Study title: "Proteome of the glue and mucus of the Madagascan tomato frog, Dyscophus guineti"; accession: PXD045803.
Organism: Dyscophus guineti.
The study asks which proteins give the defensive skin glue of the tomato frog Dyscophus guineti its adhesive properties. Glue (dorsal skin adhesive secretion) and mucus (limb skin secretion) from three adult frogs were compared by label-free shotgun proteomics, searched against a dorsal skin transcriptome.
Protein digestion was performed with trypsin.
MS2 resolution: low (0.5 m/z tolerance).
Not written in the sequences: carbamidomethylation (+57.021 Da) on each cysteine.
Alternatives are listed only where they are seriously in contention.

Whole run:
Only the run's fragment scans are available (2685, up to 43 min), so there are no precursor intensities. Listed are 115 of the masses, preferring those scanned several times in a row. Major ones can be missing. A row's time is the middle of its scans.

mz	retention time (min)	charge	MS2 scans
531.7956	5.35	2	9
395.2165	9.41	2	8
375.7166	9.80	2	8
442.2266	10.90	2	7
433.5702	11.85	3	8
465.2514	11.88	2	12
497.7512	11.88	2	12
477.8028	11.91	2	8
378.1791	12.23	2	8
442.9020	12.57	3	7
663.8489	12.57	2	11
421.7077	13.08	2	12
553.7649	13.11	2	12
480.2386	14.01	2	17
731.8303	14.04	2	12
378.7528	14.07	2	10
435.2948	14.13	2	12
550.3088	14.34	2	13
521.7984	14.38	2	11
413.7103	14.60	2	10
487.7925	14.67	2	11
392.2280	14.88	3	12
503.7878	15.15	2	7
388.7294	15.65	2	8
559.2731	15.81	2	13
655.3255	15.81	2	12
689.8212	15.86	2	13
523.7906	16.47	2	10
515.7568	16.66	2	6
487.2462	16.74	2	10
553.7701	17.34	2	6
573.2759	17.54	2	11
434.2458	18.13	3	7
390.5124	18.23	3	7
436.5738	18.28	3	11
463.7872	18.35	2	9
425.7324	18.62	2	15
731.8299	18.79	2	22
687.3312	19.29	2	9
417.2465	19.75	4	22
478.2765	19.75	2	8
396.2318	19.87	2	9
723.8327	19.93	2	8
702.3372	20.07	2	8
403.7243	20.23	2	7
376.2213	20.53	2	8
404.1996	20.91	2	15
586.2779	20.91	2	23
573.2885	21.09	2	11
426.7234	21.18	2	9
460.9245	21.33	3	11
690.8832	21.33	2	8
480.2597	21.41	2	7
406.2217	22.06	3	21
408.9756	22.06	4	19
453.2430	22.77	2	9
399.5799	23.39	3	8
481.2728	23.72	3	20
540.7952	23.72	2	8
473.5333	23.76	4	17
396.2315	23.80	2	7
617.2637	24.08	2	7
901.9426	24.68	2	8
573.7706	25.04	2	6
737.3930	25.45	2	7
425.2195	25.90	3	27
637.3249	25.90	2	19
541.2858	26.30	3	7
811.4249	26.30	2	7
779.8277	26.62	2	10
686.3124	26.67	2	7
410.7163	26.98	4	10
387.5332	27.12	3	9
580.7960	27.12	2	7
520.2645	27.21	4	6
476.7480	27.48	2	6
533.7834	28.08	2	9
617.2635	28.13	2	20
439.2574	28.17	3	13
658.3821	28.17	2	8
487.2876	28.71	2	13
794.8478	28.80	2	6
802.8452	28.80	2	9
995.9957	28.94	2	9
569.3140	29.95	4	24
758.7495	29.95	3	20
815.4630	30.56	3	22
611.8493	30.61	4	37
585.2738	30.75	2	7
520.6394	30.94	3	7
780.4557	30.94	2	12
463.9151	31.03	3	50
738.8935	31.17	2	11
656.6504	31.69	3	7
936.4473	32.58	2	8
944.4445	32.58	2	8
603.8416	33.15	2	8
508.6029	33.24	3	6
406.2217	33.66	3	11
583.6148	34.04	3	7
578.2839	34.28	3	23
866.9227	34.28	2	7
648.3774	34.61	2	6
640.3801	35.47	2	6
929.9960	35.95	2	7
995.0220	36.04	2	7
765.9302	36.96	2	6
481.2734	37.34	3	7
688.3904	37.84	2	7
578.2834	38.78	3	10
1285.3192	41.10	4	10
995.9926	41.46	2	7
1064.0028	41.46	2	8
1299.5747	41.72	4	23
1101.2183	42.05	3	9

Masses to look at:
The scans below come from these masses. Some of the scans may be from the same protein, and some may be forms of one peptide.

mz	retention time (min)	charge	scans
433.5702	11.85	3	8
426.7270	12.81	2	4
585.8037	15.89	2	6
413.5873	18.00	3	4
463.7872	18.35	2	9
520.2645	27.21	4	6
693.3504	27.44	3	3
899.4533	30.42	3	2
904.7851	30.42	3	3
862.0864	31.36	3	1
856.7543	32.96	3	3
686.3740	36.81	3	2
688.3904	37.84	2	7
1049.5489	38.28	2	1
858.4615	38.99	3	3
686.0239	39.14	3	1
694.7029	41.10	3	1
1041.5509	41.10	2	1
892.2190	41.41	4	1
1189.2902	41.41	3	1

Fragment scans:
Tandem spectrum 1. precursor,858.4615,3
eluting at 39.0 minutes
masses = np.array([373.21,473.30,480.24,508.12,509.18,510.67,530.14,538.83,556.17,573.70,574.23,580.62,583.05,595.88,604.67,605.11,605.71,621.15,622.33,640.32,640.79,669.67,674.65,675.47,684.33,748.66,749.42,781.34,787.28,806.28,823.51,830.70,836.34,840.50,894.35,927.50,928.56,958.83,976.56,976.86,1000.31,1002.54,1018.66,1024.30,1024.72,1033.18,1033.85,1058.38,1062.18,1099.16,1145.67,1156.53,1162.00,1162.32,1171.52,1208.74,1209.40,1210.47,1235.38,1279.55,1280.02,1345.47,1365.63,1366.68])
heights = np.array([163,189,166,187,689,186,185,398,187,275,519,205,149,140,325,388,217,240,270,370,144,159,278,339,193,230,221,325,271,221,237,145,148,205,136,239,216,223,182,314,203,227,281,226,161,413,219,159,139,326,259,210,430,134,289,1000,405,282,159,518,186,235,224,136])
Leading candidate: TYVKGDVITVSMAPFQTILFQSK
ID confidence: fairly high
Fragment annotation:
ion	m/z
y10	1208.74
y4	509.18
y11	1279.55
b19++	1033.18
b10++	538.83
y11++	640.32
b18++	976.86
y5	622.33
b13	1365.63
y7	836.34
b13 isotope	1366.68

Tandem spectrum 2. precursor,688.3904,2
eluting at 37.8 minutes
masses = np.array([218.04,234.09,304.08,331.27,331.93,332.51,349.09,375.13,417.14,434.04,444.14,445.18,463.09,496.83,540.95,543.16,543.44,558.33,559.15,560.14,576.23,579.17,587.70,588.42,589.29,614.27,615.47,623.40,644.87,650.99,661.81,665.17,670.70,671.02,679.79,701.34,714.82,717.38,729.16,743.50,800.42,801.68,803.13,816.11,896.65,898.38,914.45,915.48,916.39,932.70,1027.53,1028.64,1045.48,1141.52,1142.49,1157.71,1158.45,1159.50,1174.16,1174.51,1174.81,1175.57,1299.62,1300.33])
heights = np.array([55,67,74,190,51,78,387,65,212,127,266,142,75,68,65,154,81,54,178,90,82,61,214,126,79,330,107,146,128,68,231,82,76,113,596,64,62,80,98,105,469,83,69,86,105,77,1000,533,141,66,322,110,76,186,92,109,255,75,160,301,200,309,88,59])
Leading candidate: SNFINWAVIIAK
ID confidence: high
Fragment annotation:
ion	m/z
y8	914.45
y8 isotope	915.48
y7	800.42
b3	349.09
y6	614.27
y9	1027.53
y10	1174.51
y4 or b4-H2O	444.14
b10	1158.45
y10++	587.70
y3	331.27
b10-NH3	1141.52
b5-NH3	559.15
y5	543.16
y11++	644.87
a4	434.04
y9 isotope	1028.64
b10-NH3 isotope	1142.49
b5	576.23
b9	1045.48
b10 isotope	1159.50
y2	218.04
b5-H2O	558.33
b3-NH3	331.93

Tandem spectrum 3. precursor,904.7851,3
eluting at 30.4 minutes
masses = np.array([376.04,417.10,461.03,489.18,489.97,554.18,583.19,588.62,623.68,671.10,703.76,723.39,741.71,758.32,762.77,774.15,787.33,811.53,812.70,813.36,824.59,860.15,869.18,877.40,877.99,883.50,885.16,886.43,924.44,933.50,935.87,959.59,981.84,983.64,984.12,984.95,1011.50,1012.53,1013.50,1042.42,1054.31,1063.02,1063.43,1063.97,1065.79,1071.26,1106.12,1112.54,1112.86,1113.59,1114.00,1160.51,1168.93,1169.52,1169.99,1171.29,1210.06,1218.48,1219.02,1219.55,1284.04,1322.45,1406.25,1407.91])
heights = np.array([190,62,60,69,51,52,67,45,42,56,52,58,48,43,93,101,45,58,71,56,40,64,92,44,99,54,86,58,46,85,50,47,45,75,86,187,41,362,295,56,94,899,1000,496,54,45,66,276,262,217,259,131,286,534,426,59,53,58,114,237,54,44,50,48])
Leading candidate: M(+15.99)EVLVTGTEDNTPVSITSSQANFKK
ID confidence: fairly high
Fragment annotation:
ion	m/z
y20++	1063.43
y22++	1169.52
y19++	1012.53
y21++	1112.54
b23++	1219.55
b3	376.04
y22-H2O++ or y22-NH3++	1160.51
y23++	1219.02
y20-H2O++	1054.31
y16++	869.18
y18++	984.12
y17++	933.50
b4	489.18
y15++	811.53

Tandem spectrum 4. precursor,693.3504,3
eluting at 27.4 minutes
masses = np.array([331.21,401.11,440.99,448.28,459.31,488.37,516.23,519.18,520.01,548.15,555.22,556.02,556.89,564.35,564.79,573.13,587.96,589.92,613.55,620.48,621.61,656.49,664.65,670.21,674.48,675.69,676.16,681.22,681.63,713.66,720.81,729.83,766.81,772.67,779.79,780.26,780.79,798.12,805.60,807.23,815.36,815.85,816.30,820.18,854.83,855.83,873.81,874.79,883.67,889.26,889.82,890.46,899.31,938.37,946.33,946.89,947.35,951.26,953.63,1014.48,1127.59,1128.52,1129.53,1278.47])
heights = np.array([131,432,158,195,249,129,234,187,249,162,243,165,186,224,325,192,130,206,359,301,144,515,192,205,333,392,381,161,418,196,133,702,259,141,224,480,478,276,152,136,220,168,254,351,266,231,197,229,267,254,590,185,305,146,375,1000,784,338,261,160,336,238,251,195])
Leading candidate: GKDFATAFLPNN(+0.98)NNNKPSK
ID confidence: low
Not ruled out: GKDFATAFLPNNNN(+0.98)NKPSK [very low]; GKDFATAFLPNNN(+0.98)NNKPSK [very low]; GKDFATAFLPN(+0.98)NNNNKPSK [very low]
Fragment annotation under the best match:
ion	m/z
y17++	946.89
y13++	729.83
y16++	889.82
y14++	780.26
y10	1127.59
b6	620.48
y15++	816.30
y4	459.31
y10 isotope	1128.52
b16++	874.79
y10++	564.35
b4	448.28
b5	519.18
b6 isotope	621.61
y3	331.21

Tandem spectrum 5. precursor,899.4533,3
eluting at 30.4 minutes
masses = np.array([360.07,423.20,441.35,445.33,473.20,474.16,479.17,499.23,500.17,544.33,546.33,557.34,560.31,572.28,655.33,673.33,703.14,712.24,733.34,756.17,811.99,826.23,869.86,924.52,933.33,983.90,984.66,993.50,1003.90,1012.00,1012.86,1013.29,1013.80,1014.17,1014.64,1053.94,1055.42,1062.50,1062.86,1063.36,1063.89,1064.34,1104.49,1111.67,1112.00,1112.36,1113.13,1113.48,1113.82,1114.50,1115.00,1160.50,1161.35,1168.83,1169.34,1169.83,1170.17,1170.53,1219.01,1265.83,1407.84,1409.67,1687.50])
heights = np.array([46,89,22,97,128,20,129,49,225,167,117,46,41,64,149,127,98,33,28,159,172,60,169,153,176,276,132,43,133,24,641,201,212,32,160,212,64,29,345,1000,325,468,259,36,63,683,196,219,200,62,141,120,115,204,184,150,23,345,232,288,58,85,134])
Against scan 3, the neutral mass is about 16.00 Da lighter. Shared peaks include that scan's y17++, y18++, y19++, y20++, y21++, y22++ and y23++. Shifted by that mass: that scan's b3 to 360.07, b4 to 473.20.
Leading candidate: MEVLVTGTEDNTPVSITSSQANFKK
ID confidence: fairly high
Fragment annotation:
ion	m/z
y20++	1063.36
y21++	1112.36
y19++	1012.86
y18++	983.90
y23++	1219.01
y22++	1169.34
y17++	933.33
a5	544.33
y17-H2O++	924.52
y12++ or b6-H2O	655.33
b4	473.20
b6	673.33
a4	445.33
b5	572.28
b3	360.07
y9-NH3	993.50
b7-H2O	712.24
b4 isotope	474.16

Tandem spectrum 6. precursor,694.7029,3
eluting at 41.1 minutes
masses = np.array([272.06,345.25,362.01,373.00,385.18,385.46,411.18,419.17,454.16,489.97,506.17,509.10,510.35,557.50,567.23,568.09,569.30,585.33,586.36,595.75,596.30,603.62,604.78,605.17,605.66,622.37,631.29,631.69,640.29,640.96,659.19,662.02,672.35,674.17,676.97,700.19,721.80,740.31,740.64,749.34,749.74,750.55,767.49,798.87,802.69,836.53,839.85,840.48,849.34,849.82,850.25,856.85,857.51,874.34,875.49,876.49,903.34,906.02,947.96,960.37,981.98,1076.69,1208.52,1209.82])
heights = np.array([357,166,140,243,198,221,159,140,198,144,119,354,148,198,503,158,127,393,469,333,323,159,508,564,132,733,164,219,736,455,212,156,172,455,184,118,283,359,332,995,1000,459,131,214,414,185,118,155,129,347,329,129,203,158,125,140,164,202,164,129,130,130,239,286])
Compared with scan 1, the neutral mass is about 491.28 Da lighter. Recurring here: scan 1's y4, y5, y7, y10 and y11++. Moved by the same mass: that scan's b13 to 874.34 (b9 here).
Leading candidate: GDVITVSMAPFQTILFQSK
ID confidence: high
Fragment annotation:
ion	m/z
y13++	749.74
y11++	640.29
y5	622.37
y10++	605.17
b6-H2O	567.23
b13++	674.17
b6	585.33
b3	272.06
y4	509.10
y15++	849.82
b14-H2O++	721.80
y10	1208.52
y14++	798.87
y16++	906.02
b4	385.18
y7	836.53
b7	672.35
b6-H2O isotope	568.09
b9	874.34
y3	362.01

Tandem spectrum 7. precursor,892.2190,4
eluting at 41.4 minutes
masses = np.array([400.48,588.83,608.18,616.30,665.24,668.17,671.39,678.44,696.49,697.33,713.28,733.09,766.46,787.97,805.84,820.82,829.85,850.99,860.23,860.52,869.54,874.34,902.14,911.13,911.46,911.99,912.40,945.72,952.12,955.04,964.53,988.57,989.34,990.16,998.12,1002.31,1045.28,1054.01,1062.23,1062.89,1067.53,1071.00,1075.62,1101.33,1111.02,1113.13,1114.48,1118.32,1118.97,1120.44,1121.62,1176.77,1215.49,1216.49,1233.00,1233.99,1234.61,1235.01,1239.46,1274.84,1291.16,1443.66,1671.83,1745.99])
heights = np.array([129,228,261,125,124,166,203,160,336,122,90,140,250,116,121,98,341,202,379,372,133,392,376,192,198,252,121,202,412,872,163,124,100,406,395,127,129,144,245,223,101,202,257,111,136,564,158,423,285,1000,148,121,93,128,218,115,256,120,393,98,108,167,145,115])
Leading candidate: NVEAGELFQINIDQSSPLFLSSPDGLQVLLHGK
ID confidence: fairly high
Fragment annotation:
ion	m/z
y31+++	1118.32
y26+++	952.12
y19++	998.12
b8 or y24+++	860.23
y30+++	1075.62
y20++	1062.23
y11++	588.83
y23++	1233.00
y17++	911.46
b13	1443.66
y9	964.53
b9	988.57
y11	1176.77
b16	1745.99
b11	1215.49
b7	713.28

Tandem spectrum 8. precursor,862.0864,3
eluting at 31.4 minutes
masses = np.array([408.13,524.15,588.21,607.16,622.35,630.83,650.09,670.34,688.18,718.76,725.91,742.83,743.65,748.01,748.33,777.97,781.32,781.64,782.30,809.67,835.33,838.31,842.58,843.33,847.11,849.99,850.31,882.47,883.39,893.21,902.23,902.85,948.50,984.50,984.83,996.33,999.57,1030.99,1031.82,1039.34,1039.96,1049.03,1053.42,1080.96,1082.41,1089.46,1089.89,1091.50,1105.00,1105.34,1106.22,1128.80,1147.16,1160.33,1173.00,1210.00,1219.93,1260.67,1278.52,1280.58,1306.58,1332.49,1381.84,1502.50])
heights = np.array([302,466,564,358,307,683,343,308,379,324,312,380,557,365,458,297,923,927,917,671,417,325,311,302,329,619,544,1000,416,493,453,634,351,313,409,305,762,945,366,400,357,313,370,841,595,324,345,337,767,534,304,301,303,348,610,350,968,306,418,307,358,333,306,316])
Against scan 3, this peptide measures about 128.10 Da lighter. Recurring here: scan 3's b23++. Moved by the same mass, divided by the ion's charge: scan 3's y19++ to 948.50 (y18++ here), y22++ to 1105.00 (y21++ here).
Leading candidate: M(+15.99)EVLVTGTEDNTPVSITSSQANFK
ID confidence: fairly high
Fragment annotation:
ion	m/z
y8	882.47
b23++	1219.93
y7	781.32
y21++	1105.00
b17++	902.85
y10	1082.41
b5	588.21
y12	1278.52
y8 isotope	883.39
b20++	1053.42
b12	1306.58
y5	607.16
y18++	948.50
b10	1091.50
b21++	1089.46
b14	1502.50
y3	408.13

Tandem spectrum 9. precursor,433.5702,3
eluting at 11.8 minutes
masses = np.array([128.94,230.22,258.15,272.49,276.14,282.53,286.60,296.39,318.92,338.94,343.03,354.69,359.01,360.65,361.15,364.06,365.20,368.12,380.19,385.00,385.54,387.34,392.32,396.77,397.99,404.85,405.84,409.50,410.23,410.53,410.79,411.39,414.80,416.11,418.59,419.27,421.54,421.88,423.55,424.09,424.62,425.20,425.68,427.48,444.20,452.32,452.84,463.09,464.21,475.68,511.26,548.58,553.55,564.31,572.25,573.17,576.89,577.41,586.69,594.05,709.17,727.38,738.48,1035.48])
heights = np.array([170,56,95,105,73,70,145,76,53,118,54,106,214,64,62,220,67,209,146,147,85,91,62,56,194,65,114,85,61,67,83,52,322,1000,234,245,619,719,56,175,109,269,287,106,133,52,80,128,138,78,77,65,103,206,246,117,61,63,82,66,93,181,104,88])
Leading candidate: KTTIQYTSGTAK
ID confidence: high
Fragment annotation:
ion	m/z
b5	572.25
b7++	418.59
y7++	364.06
b6++	368.12
y6	564.31
y7	727.38
y1-H2O	128.94
b5++	286.60
b4	444.20
y5	463.09
b5 isotope	573.17
y9-H2O++	475.68
y6++	282.53
b2	230.22

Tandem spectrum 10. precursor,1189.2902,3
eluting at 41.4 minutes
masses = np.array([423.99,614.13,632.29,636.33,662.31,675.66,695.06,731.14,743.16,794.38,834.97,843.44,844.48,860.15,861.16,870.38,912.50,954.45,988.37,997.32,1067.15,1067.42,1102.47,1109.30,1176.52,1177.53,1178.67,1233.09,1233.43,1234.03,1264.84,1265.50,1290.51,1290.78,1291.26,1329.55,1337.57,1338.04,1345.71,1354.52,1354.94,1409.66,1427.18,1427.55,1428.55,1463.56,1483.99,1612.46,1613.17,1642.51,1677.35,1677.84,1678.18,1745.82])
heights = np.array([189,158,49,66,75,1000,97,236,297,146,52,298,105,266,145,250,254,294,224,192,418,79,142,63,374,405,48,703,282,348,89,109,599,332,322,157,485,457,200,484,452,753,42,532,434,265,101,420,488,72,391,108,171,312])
The same neutral mass as scan 7, at another charge and at about the same time. Shared peaks include that scan's b9, b16, y11 and y23++.
Leading candidate: NVEAGELFQINIDQSSPLFLSSPDGLQVLLHGK
ID confidence: fairly high
Fragment annotation:
ion	m/z
y13++	675.66
y23++	1233.09
y26++	1427.55
b30++	1613.17
y30++	1612.46
y31++	1677.35
y11	1176.52
b16	1745.82
y18++	954.45
b8 or y24+++	860.15
y14	1463.56
b9	988.37
y7	794.38
y27++	1483.99
y12++	632.29

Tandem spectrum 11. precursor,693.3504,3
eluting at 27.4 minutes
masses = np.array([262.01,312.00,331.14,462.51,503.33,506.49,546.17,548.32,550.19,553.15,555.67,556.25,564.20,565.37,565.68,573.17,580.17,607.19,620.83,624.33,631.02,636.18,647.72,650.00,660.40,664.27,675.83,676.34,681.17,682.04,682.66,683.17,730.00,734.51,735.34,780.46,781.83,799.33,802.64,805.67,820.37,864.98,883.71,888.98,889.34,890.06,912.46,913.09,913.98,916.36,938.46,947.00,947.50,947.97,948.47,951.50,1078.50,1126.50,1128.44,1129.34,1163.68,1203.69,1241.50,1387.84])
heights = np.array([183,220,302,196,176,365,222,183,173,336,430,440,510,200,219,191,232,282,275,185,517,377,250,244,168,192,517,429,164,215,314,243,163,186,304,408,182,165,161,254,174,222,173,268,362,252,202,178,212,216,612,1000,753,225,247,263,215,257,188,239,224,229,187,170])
Leading candidate: GKDFATAFLPNNNN(+0.98)NKPSK
ID confidence: low
Not ruled out: GKDFATAFLPNNN(+0.98)NNKPSK [very low]; GKDFATAFLPNN(+0.98)NNNKPSK [very low]; GKDFATAFLPNNNNN(+0.98)KPSK [very low]
Fragment annotation under the best match:
ion	m/z
y17++	947.00
y10++	564.20
y14++	780.46
y16++	889.34
y3	331.14
y11++	620.83
b9	951.50
y8	916.36
b17-H2O++	913.98
y5 or b11-H2O++	573.17
b8-H2O	820.37
y12	1387.84
y13++	730.00

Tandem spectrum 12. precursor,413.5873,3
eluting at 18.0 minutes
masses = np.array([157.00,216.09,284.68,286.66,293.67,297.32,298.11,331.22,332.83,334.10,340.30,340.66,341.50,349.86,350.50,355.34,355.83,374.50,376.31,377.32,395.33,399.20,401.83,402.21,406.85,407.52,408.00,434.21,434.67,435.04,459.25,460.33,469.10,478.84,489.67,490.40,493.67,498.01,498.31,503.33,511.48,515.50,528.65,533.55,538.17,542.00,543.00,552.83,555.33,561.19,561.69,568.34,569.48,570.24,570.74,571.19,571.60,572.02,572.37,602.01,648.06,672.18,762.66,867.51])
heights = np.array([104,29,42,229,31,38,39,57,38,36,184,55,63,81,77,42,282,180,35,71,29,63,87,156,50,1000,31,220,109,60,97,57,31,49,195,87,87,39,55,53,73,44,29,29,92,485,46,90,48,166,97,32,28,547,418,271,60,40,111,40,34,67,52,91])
Leading candidate: VGSQPVVIKSPK
ID confidence: high
Fragment annotation:
ion	m/z
prec-H2O+++	407.52
y11++	570.24
y10++	542.00
y5++	286.66
y8++	434.21
b2	157.00
y4	459.25
y8	867.51
y3	331.22
y5-NH3	555.33
b6	568.34
b5	469.10
a3	216.09

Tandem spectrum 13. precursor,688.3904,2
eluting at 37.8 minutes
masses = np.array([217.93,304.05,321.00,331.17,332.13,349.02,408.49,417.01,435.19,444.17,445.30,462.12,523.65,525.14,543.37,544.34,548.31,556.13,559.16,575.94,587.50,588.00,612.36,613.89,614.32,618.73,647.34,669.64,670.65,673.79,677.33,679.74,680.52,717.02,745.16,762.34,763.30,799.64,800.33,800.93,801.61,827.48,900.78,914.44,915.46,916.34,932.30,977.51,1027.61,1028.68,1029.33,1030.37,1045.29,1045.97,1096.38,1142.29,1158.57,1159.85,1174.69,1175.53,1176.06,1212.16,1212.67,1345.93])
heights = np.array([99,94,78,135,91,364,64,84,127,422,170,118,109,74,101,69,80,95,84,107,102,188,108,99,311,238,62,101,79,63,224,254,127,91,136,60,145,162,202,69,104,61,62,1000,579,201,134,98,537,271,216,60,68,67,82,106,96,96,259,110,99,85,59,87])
The same precursor as scan 2 and at about the same time. Shared peaks include that scan's y3, y5, y6, y7, y8, y9, y10 and y10++.
Leading candidate: SNFINWAVIIAK
ID confidence: high
Fragment annotation:
ion	m/z
y8	914.44
y8 isotope	915.46
y9	1027.61
y4 or b4-H2O	444.17
b3	349.02
y6	614.32
y9 isotope	1028.68
y10	1174.69
y7	800.33
y10++	588.00
b6-NH3	745.16
y3	331.17
b8	932.30
b4	462.12
y10 isotope	1175.53
y5	543.37
y2	217.93
b10	1158.57
b5-NH3	559.16
a3	321.00
y5-H2O	525.14
b6	762.34
b11-NH3	1212.67

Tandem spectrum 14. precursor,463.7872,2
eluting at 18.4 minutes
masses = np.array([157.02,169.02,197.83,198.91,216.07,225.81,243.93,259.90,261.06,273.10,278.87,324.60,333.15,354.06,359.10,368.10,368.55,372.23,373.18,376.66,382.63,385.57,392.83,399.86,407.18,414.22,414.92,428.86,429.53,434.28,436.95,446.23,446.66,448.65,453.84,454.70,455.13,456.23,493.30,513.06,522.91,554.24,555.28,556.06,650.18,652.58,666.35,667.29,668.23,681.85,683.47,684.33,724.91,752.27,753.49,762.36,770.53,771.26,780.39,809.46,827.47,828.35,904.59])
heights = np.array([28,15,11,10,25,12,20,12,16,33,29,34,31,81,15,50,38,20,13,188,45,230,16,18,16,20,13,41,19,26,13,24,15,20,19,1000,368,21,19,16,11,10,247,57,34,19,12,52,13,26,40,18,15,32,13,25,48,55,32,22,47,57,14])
Against scan 12, this peptide measures about 312.18 Da lighter. The peaks in common include that scan's b2. Moved by the same mass, divided by the ion's charge: scan 12's y8 to 555.28 (y5 here), y10++ to 385.57 (y7++ here), y11++ to 414.22 (y8++ here).
Leading candidate: VGSQPVVIK
ID confidence: high
Fragment annotation:
ion	m/z
prec-H2O++	454.70
y5	555.28
y7++	385.57
y7-H2O++	376.66
b4-H2O	354.06
b7	667.29
y7	770.53
y8	827.47
y6	683.47
b8	780.39
b2	157.02
a3	216.07
b8-H2O	762.36
y8-H2O	809.46
y8++	414.22
y6 isotope	684.33
b7 isotope	668.23

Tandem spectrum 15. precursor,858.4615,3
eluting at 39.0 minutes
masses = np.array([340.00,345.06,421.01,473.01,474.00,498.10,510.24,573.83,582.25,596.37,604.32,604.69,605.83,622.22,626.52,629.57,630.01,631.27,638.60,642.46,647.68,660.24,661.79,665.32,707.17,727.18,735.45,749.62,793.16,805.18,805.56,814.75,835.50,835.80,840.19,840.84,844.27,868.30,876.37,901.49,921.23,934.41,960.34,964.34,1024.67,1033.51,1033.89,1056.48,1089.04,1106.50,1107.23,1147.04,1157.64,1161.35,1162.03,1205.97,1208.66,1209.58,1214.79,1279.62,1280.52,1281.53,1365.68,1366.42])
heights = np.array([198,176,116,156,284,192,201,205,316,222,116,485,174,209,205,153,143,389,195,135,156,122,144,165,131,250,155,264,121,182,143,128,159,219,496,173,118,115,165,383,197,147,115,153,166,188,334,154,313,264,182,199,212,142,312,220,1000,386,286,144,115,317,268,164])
Same precursor as scan 1 and at about the same time. Shared peaks include that scan's b13, y5, y10 and y11.
Leading candidate: TYVKGDVITVSMAPFQTILFQSK
ID confidence: fairly high
Fragment annotation:
ion	m/z
y10	1208.66
y10++	604.69
y10 isotope	1209.58
b11++	582.25
b13	1365.68
y13++	749.62
b20++	1106.50
y5	622.22
y3-NH3	345.06
b8	876.37
b12++	647.68
y6	735.45
y8	964.34
y11	1279.62
b15++	805.56
y5-H2O	604.32
y11 isotope	1280.52

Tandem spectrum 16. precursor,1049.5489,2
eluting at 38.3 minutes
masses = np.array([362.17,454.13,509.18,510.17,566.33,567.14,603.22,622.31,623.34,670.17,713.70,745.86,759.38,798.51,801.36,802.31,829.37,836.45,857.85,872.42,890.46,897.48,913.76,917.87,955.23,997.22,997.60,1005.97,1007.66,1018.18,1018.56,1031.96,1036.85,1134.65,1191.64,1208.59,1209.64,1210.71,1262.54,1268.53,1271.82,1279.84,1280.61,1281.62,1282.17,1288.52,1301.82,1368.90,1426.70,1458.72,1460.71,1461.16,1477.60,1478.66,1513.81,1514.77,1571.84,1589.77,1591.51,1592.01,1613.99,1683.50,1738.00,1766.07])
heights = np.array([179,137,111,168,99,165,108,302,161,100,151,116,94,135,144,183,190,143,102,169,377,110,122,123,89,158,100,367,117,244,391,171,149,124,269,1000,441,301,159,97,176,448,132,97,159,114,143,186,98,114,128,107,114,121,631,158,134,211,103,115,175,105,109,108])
Against scan 6, this peptide measures about 16.00 Da heavier. Recurring here: scan 6's y3, y4, y5, y7 and y10. Shifted by that mass: that scan's b9 to 890.46.
Leading candidate: GDVITVSM(+15.99)APFQTILFQSK
ID confidence: high
Fragment annotation:
ion	m/z
y10	1208.59
y13	1513.81
y11	1279.84
y10 isotope	1209.64
b9	890.46
y5	622.31
y10-NH3	1191.64
b15	1589.77
y3	362.17
b9-H2O	872.42
y5 isotope	623.34
b12	1262.54
y13 isotope	1514.77
b8-H2O	801.36
y7	836.45
b15-H2O	1571.84
b11	1134.65
b14-H2O	1458.72
y4	509.18
y12	1426.70

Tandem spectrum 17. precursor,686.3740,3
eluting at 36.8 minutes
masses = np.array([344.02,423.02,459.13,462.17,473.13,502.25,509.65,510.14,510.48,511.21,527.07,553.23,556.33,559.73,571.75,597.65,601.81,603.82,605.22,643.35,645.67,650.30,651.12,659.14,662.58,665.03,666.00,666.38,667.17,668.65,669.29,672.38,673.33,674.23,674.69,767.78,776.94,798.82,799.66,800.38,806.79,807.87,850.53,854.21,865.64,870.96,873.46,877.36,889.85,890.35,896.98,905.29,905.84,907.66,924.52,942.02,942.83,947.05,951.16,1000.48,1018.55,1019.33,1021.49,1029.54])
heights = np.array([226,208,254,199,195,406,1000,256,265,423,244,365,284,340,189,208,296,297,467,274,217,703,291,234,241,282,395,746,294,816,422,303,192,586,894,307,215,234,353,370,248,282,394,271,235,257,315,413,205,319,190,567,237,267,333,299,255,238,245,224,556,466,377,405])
Leading candidate: QFIVITYSSPATVNVYVR
ID confidence: fairly high
Fragment annotation:
ion	m/z
y9++	509.65
y5	650.30
y9	1018.55
y7	850.53
y10++	553.23
b17++	942.02
y5 isotope	651.12
b7	865.64

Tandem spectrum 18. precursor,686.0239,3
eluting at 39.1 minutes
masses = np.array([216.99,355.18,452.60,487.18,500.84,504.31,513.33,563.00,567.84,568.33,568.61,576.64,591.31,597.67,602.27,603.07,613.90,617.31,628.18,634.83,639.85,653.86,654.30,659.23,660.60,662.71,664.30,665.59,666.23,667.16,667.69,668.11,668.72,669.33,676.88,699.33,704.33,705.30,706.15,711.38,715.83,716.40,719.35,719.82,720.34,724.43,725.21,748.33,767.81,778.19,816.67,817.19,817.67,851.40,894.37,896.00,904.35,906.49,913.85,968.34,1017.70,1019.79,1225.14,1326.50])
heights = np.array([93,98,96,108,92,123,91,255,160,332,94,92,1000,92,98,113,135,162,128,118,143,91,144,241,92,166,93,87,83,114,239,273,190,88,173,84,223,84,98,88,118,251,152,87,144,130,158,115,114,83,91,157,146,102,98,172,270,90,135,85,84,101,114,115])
Leading candidate: FNNKPFGSFLSLIPDTMK
ID confidence: fairly high
Fragment annotation:
ion	m/z
y5	591.31
y8	904.35
y6	704.33
b12++	676.88
b4	504.31
b6	748.33
b4-NH3	487.18
b10++	576.64
y6 isotope	705.30
y9	1017.70

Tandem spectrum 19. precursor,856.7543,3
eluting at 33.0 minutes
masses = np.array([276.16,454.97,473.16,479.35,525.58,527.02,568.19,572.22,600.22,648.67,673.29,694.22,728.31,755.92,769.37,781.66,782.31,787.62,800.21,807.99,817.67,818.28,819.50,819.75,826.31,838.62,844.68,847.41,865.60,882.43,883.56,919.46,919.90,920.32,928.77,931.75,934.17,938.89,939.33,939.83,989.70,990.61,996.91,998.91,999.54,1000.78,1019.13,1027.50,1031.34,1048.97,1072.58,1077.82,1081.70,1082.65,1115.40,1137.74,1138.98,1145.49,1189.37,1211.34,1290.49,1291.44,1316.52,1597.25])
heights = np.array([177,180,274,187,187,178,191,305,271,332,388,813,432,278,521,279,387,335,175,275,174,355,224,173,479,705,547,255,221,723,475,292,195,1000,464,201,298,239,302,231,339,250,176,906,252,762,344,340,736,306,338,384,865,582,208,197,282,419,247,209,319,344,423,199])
Relative to scan 8, the neutral mass is about 16.00 Da lighter. Recurring here: scan 8's y8. Moved by the same mass: scan 8's b5 to 572.22, b12 to 1290.49.
Leading candidate: MEVLVTGTEDNTPVSITSSQANFK
ID confidence: fairly high
Fragment annotation:
ion	m/z
y17++	920.32
y19++	998.91
y6 or b13++	694.22
y8	882.43
y8 isotope	883.56
b6	673.29
b15++	787.62
b12	1290.49
y20++	1048.97
b5	572.22
b4	473.16
b11	1189.37
y4	479.35
y2-H2O	276.16

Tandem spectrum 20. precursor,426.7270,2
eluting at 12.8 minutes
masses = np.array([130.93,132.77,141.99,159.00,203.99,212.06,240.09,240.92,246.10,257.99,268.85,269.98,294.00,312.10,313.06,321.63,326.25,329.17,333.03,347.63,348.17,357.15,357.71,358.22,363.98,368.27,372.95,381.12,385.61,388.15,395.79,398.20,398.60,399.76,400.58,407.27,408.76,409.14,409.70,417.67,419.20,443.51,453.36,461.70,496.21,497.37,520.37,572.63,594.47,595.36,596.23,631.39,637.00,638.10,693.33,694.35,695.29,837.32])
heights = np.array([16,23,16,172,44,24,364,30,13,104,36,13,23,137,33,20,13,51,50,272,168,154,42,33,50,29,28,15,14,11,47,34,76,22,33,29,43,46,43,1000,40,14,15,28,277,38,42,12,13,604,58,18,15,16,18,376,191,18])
Leading candidate: GTVVYEGK
ID confidence: high
Fragment annotation:
ion	m/z
prec-H2O++	417.67
y5	595.36
y6	694.35
b3-H2O	240.09
y4	496.21
y6++	347.63
y6 isotope	695.29
b2	159.00
b4	357.15
b3	257.99
y5 isotope	596.23
a4	329.17
y3	333.03
y2	203.99
b5	520.37
y4 isotope	497.37
y7++	398.20

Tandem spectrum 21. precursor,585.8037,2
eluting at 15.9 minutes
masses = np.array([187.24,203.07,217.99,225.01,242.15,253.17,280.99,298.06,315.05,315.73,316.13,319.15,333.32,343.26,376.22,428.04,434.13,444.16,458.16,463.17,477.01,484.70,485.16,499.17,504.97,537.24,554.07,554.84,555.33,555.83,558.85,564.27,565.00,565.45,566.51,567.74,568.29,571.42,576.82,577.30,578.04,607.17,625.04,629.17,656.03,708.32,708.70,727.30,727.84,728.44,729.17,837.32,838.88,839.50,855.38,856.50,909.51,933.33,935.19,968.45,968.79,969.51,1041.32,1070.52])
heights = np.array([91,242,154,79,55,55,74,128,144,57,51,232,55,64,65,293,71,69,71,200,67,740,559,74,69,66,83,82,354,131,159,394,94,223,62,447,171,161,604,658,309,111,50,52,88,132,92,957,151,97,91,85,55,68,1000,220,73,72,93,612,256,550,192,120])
Compared with scan 9, the neutral mass is about 128.10 Da lighter. Recurring here: scan 9's y5, y6 and y7. Moved by the same mass: scan 9's b4 to 316.13 (b3 here), b5 to 444.16 (b4 here).
Leading candidate: TTIQYTSGTAK
ID confidence: high
Fragment annotation:
ion	m/z
y8	855.38
y7	727.30
y9++	484.70
y9	968.45
prec-H2O++	576.82
y6	564.27
b2	203.07
y3	319.15
y8 isotope	856.50
y5	463.17
y2	217.99
b6	708.32
b3-H2O	298.06
b5	607.17
b4	444.16
y4	376.22
b3	316.13

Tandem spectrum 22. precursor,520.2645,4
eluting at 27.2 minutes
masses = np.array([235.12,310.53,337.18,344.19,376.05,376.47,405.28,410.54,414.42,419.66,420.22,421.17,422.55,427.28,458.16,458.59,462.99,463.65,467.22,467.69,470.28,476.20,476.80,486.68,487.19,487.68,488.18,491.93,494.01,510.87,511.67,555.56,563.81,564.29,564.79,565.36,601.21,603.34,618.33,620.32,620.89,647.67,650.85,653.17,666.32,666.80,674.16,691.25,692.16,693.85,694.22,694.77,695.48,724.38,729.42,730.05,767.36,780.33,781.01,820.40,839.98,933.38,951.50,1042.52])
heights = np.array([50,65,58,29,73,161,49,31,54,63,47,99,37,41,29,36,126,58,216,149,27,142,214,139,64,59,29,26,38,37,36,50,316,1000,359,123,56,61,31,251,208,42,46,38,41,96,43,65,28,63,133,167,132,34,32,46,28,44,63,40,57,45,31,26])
Leading candidate: GKDFATAFLPN(+0.98)NNNNKPSK
ID confidence: very low
Not ruled out: GKDFATAFLPNNN(+0.98)NNKPSK [very low]; GKDFATAFLPNN(+0.98)NNNKPSK [very low]; GKDFATAFLPNNNN(+0.98)NKPSK [very low]
Fragment annotation under the best match:
ion	m/z
y10++	564.29
b6	620.32
b9-H2O++	467.22
y11++	620.89
y12++	694.77
b9++	476.20
b7	691.25
y13++	730.05
b8-H2O	820.40
b9	951.50
b7 isotope	692.16

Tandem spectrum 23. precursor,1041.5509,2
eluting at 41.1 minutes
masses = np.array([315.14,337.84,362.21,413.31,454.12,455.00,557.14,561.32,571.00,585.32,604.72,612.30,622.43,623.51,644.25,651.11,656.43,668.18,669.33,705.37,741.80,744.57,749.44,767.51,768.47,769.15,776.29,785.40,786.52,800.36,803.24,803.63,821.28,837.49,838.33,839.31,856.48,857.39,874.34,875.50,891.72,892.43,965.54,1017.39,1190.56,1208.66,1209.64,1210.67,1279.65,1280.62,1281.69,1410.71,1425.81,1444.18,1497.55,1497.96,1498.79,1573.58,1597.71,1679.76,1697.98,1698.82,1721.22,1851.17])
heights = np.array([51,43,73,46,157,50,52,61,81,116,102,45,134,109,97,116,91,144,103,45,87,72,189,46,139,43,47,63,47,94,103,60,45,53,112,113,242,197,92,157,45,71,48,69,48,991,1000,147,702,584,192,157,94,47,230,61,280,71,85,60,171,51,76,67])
The same neutral mass as scan 6, in a different charge state and at about the same time. The peaks in common include that scan's b6, b9, y3, y5, y10, y10++ and y13++.
Leading candidate: GDVITVSMAPFQTILFQSK
ID confidence: fairly high
Fragment annotation:
ion	m/z
y10	1208.66
y11	1279.65
y11 isotope	1280.62
b9-H2O	856.48
y13	1497.55
y13++	749.44
y15	1697.98
y12	1410.71
y5	622.43
b6	585.32
b8	803.24
y10++	604.72
a7	644.25
b9	874.34
y3	362.21
b15	1573.58
b8-H2O	785.40
y15-H2O	1679.76
a6	557.14
y15 isotope	1698.82
y10-H2O	1190.56

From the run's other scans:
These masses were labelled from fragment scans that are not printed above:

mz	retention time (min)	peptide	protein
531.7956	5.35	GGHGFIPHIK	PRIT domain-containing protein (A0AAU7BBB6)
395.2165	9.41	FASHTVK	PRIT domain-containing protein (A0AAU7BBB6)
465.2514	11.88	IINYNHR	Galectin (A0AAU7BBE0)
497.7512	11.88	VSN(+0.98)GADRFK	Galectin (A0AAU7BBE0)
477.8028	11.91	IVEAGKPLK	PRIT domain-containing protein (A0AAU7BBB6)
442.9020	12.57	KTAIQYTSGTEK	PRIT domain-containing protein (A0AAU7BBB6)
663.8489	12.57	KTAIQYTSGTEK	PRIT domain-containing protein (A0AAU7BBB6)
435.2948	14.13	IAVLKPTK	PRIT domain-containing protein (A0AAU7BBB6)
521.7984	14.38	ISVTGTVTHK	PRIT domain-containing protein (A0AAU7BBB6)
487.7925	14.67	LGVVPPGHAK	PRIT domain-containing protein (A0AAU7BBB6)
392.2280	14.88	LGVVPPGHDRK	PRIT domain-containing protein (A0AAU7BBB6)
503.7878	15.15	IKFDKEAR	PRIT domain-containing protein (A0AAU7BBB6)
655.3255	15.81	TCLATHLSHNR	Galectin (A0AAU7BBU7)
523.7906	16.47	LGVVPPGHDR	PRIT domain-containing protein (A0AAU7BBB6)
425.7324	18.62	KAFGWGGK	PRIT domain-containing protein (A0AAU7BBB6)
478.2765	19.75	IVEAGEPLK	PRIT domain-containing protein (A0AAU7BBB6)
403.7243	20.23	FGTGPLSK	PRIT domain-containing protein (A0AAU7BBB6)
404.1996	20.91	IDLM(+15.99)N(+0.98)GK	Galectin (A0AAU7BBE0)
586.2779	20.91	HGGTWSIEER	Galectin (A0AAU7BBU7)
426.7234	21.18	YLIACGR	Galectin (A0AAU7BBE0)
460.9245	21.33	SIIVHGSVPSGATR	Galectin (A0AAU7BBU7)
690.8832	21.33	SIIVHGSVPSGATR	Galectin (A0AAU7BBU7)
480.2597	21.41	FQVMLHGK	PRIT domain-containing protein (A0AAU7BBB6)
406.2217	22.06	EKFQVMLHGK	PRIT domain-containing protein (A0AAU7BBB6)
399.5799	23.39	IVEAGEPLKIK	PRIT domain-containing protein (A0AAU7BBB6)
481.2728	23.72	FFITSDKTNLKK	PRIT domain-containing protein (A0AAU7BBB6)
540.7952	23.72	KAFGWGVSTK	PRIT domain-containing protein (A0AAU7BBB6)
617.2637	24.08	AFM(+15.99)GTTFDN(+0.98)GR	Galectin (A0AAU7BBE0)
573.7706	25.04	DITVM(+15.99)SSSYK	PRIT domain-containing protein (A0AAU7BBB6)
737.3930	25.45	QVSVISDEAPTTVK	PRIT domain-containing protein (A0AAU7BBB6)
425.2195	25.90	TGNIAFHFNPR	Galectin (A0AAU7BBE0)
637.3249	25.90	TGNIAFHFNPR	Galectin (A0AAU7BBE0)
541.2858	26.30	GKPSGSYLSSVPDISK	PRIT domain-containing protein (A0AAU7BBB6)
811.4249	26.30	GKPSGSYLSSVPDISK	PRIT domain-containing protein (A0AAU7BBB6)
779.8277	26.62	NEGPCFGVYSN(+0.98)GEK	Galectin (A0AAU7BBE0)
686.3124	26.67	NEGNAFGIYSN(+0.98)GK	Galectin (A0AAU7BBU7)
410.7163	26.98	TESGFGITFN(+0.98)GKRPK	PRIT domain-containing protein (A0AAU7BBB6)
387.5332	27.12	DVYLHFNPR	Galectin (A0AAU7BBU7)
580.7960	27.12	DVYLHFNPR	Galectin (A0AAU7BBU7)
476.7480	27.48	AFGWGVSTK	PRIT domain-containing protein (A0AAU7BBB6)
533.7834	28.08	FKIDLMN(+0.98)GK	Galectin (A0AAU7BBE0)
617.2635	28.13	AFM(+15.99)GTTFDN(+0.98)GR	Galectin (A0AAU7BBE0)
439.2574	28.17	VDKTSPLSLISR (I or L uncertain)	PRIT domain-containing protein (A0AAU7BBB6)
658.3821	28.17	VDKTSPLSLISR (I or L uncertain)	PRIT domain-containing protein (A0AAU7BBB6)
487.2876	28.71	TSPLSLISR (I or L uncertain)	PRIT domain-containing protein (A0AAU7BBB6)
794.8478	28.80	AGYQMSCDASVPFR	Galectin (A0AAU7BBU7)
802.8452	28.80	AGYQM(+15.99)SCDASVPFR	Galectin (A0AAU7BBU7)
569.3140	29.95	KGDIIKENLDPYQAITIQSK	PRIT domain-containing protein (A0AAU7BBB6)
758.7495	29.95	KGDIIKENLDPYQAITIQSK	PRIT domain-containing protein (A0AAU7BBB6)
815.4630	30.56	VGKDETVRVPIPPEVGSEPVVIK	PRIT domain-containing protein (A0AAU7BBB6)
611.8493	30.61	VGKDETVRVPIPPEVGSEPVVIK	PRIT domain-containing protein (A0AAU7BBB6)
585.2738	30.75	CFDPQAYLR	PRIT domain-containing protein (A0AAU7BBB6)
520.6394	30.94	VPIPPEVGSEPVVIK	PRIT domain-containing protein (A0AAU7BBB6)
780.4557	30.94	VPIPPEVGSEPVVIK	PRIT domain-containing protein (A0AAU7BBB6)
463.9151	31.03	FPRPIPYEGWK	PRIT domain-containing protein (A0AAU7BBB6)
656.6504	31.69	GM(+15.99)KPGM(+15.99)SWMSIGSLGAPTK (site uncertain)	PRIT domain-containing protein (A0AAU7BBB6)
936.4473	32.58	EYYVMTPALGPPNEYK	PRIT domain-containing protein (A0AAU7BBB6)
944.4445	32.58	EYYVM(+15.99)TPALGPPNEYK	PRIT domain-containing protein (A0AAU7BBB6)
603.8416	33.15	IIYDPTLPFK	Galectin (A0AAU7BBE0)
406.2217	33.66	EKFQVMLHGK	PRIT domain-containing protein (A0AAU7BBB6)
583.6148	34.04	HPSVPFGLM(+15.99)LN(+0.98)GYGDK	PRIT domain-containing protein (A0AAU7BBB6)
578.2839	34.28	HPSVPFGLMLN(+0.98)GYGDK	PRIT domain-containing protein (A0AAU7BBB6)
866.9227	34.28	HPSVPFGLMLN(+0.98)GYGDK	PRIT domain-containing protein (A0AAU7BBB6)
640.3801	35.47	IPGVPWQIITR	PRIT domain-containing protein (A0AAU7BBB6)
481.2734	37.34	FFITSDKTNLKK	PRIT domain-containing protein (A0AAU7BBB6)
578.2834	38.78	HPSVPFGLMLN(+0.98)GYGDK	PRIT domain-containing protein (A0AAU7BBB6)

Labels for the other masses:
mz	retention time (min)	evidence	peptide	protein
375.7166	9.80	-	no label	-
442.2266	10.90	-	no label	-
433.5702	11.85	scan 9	KTTIQYTSGTAK	PRIT domain-containing protein (A0AAU7BBB6)
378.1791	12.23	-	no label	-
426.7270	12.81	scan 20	GTVVYEGK	PRIT domain-containing protein (A0AAU7BBB6)
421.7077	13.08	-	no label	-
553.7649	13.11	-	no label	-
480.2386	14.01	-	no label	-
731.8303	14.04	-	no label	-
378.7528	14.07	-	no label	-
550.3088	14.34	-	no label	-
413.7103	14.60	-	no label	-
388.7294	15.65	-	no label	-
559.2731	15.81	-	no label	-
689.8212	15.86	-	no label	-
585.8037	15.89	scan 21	TTIQYTSGTAK	PRIT domain-containing protein (A0AAU7BBB6)
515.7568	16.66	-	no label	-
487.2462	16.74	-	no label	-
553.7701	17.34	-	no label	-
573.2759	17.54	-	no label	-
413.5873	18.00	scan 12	VGSQPVVIKSPK	PRIT domain-containing protein (A0AAU7BBB6)
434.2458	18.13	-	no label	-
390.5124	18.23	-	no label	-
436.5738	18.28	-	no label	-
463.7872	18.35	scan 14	VGSQPVVIK	PRIT domain-containing protein (A0AAU7BBB6)
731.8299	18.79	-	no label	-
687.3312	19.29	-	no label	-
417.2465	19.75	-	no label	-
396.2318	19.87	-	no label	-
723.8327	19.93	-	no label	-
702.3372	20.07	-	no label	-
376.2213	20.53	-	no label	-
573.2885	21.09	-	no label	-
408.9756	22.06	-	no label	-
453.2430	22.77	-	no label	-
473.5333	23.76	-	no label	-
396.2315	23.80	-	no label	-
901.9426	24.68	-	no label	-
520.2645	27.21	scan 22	GKDFATAFLPN(+0.98)NNNNKPSK (only a guess)	PRIT domain-containing protein (A0AAU7BBB6), if the peptide is right
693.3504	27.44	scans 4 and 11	GKDFATAFLPNNNN(+0.98)NKPSK (site uncertain)	PRIT domain-containing protein (A0AAU7BBB6)
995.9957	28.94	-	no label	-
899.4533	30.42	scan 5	MEVLVTGTEDNTPVSITSSQANFKK	PRIT domain-containing protein (A0AAU7BBB6)
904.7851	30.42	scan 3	M(+15.99)EVLVTGTEDNTPVSITSSQANFKK	PRIT domain-containing protein (A0AAU7BBB6)
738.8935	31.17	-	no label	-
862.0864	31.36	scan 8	M(+15.99)EVLVTGTEDNTPVSITSSQANFK	PRIT domain-containing protein (A0AAU7BBB6)
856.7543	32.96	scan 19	MEVLVTGTEDNTPVSITSSQANFK	PRIT domain-containing protein (A0AAU7BBB6)
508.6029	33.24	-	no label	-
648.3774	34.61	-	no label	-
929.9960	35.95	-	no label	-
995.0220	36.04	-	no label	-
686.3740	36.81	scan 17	QFIVITYSSPATVNVYVR	PRIT domain-containing protein (A0AAU7BBB6)
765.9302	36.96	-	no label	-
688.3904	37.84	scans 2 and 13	SNFINWAVIIAK	PRIT domain-containing protein (A0AAU7BBB6)
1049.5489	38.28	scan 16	GDVITVSM(+15.99)APFQTILFQSK	PRIT domain-containing protein (A0AAU7BBB6)
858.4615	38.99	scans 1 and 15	TYVKGDVITVSMAPFQTILFQSK	PRIT domain-containing protein (A0AAU7BBB6)
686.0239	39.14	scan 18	FNNKPFGSFLSLIPDTMK	PRIT domain-containing protein (A0AAU7BBB6)
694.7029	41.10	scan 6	GDVITVSMAPFQTILFQSK	PRIT domain-containing protein (A0AAU7BBB6)
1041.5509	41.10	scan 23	GDVITVSMAPFQTILFQSK	PRIT domain-containing protein (A0AAU7BBB6)
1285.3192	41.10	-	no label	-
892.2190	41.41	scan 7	NVEAGELFQINIDQSSPLFLSSPDGLQVLLHGK	PRIT domain-containing protein (A0AAU7BBB6)
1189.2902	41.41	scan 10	NVEAGELFQINIDQSSPLFLSSPDGLQVLLHGK	PRIT domain-containing protein (A0AAU7BBB6)
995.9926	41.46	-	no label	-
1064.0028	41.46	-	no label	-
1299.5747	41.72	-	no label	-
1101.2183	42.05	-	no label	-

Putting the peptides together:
- Scans 1, 2, 3, 4, 5, 6, 7, 8, 9, 10, 11, 12, 13, 14, 15, 16, 17, 18, 19, 20, 21 and 23: 14 peptides of PRIT domain-containing protein (A0AAU7BBB6, Dyscophus guineti). These scans cover residues 2649-2692, 2710-2721, 2765-2813, 2880-2891, 2895-2927, 2931-2948 and 2959-2970 of its 3243 residues. Scan 22 may belong here too.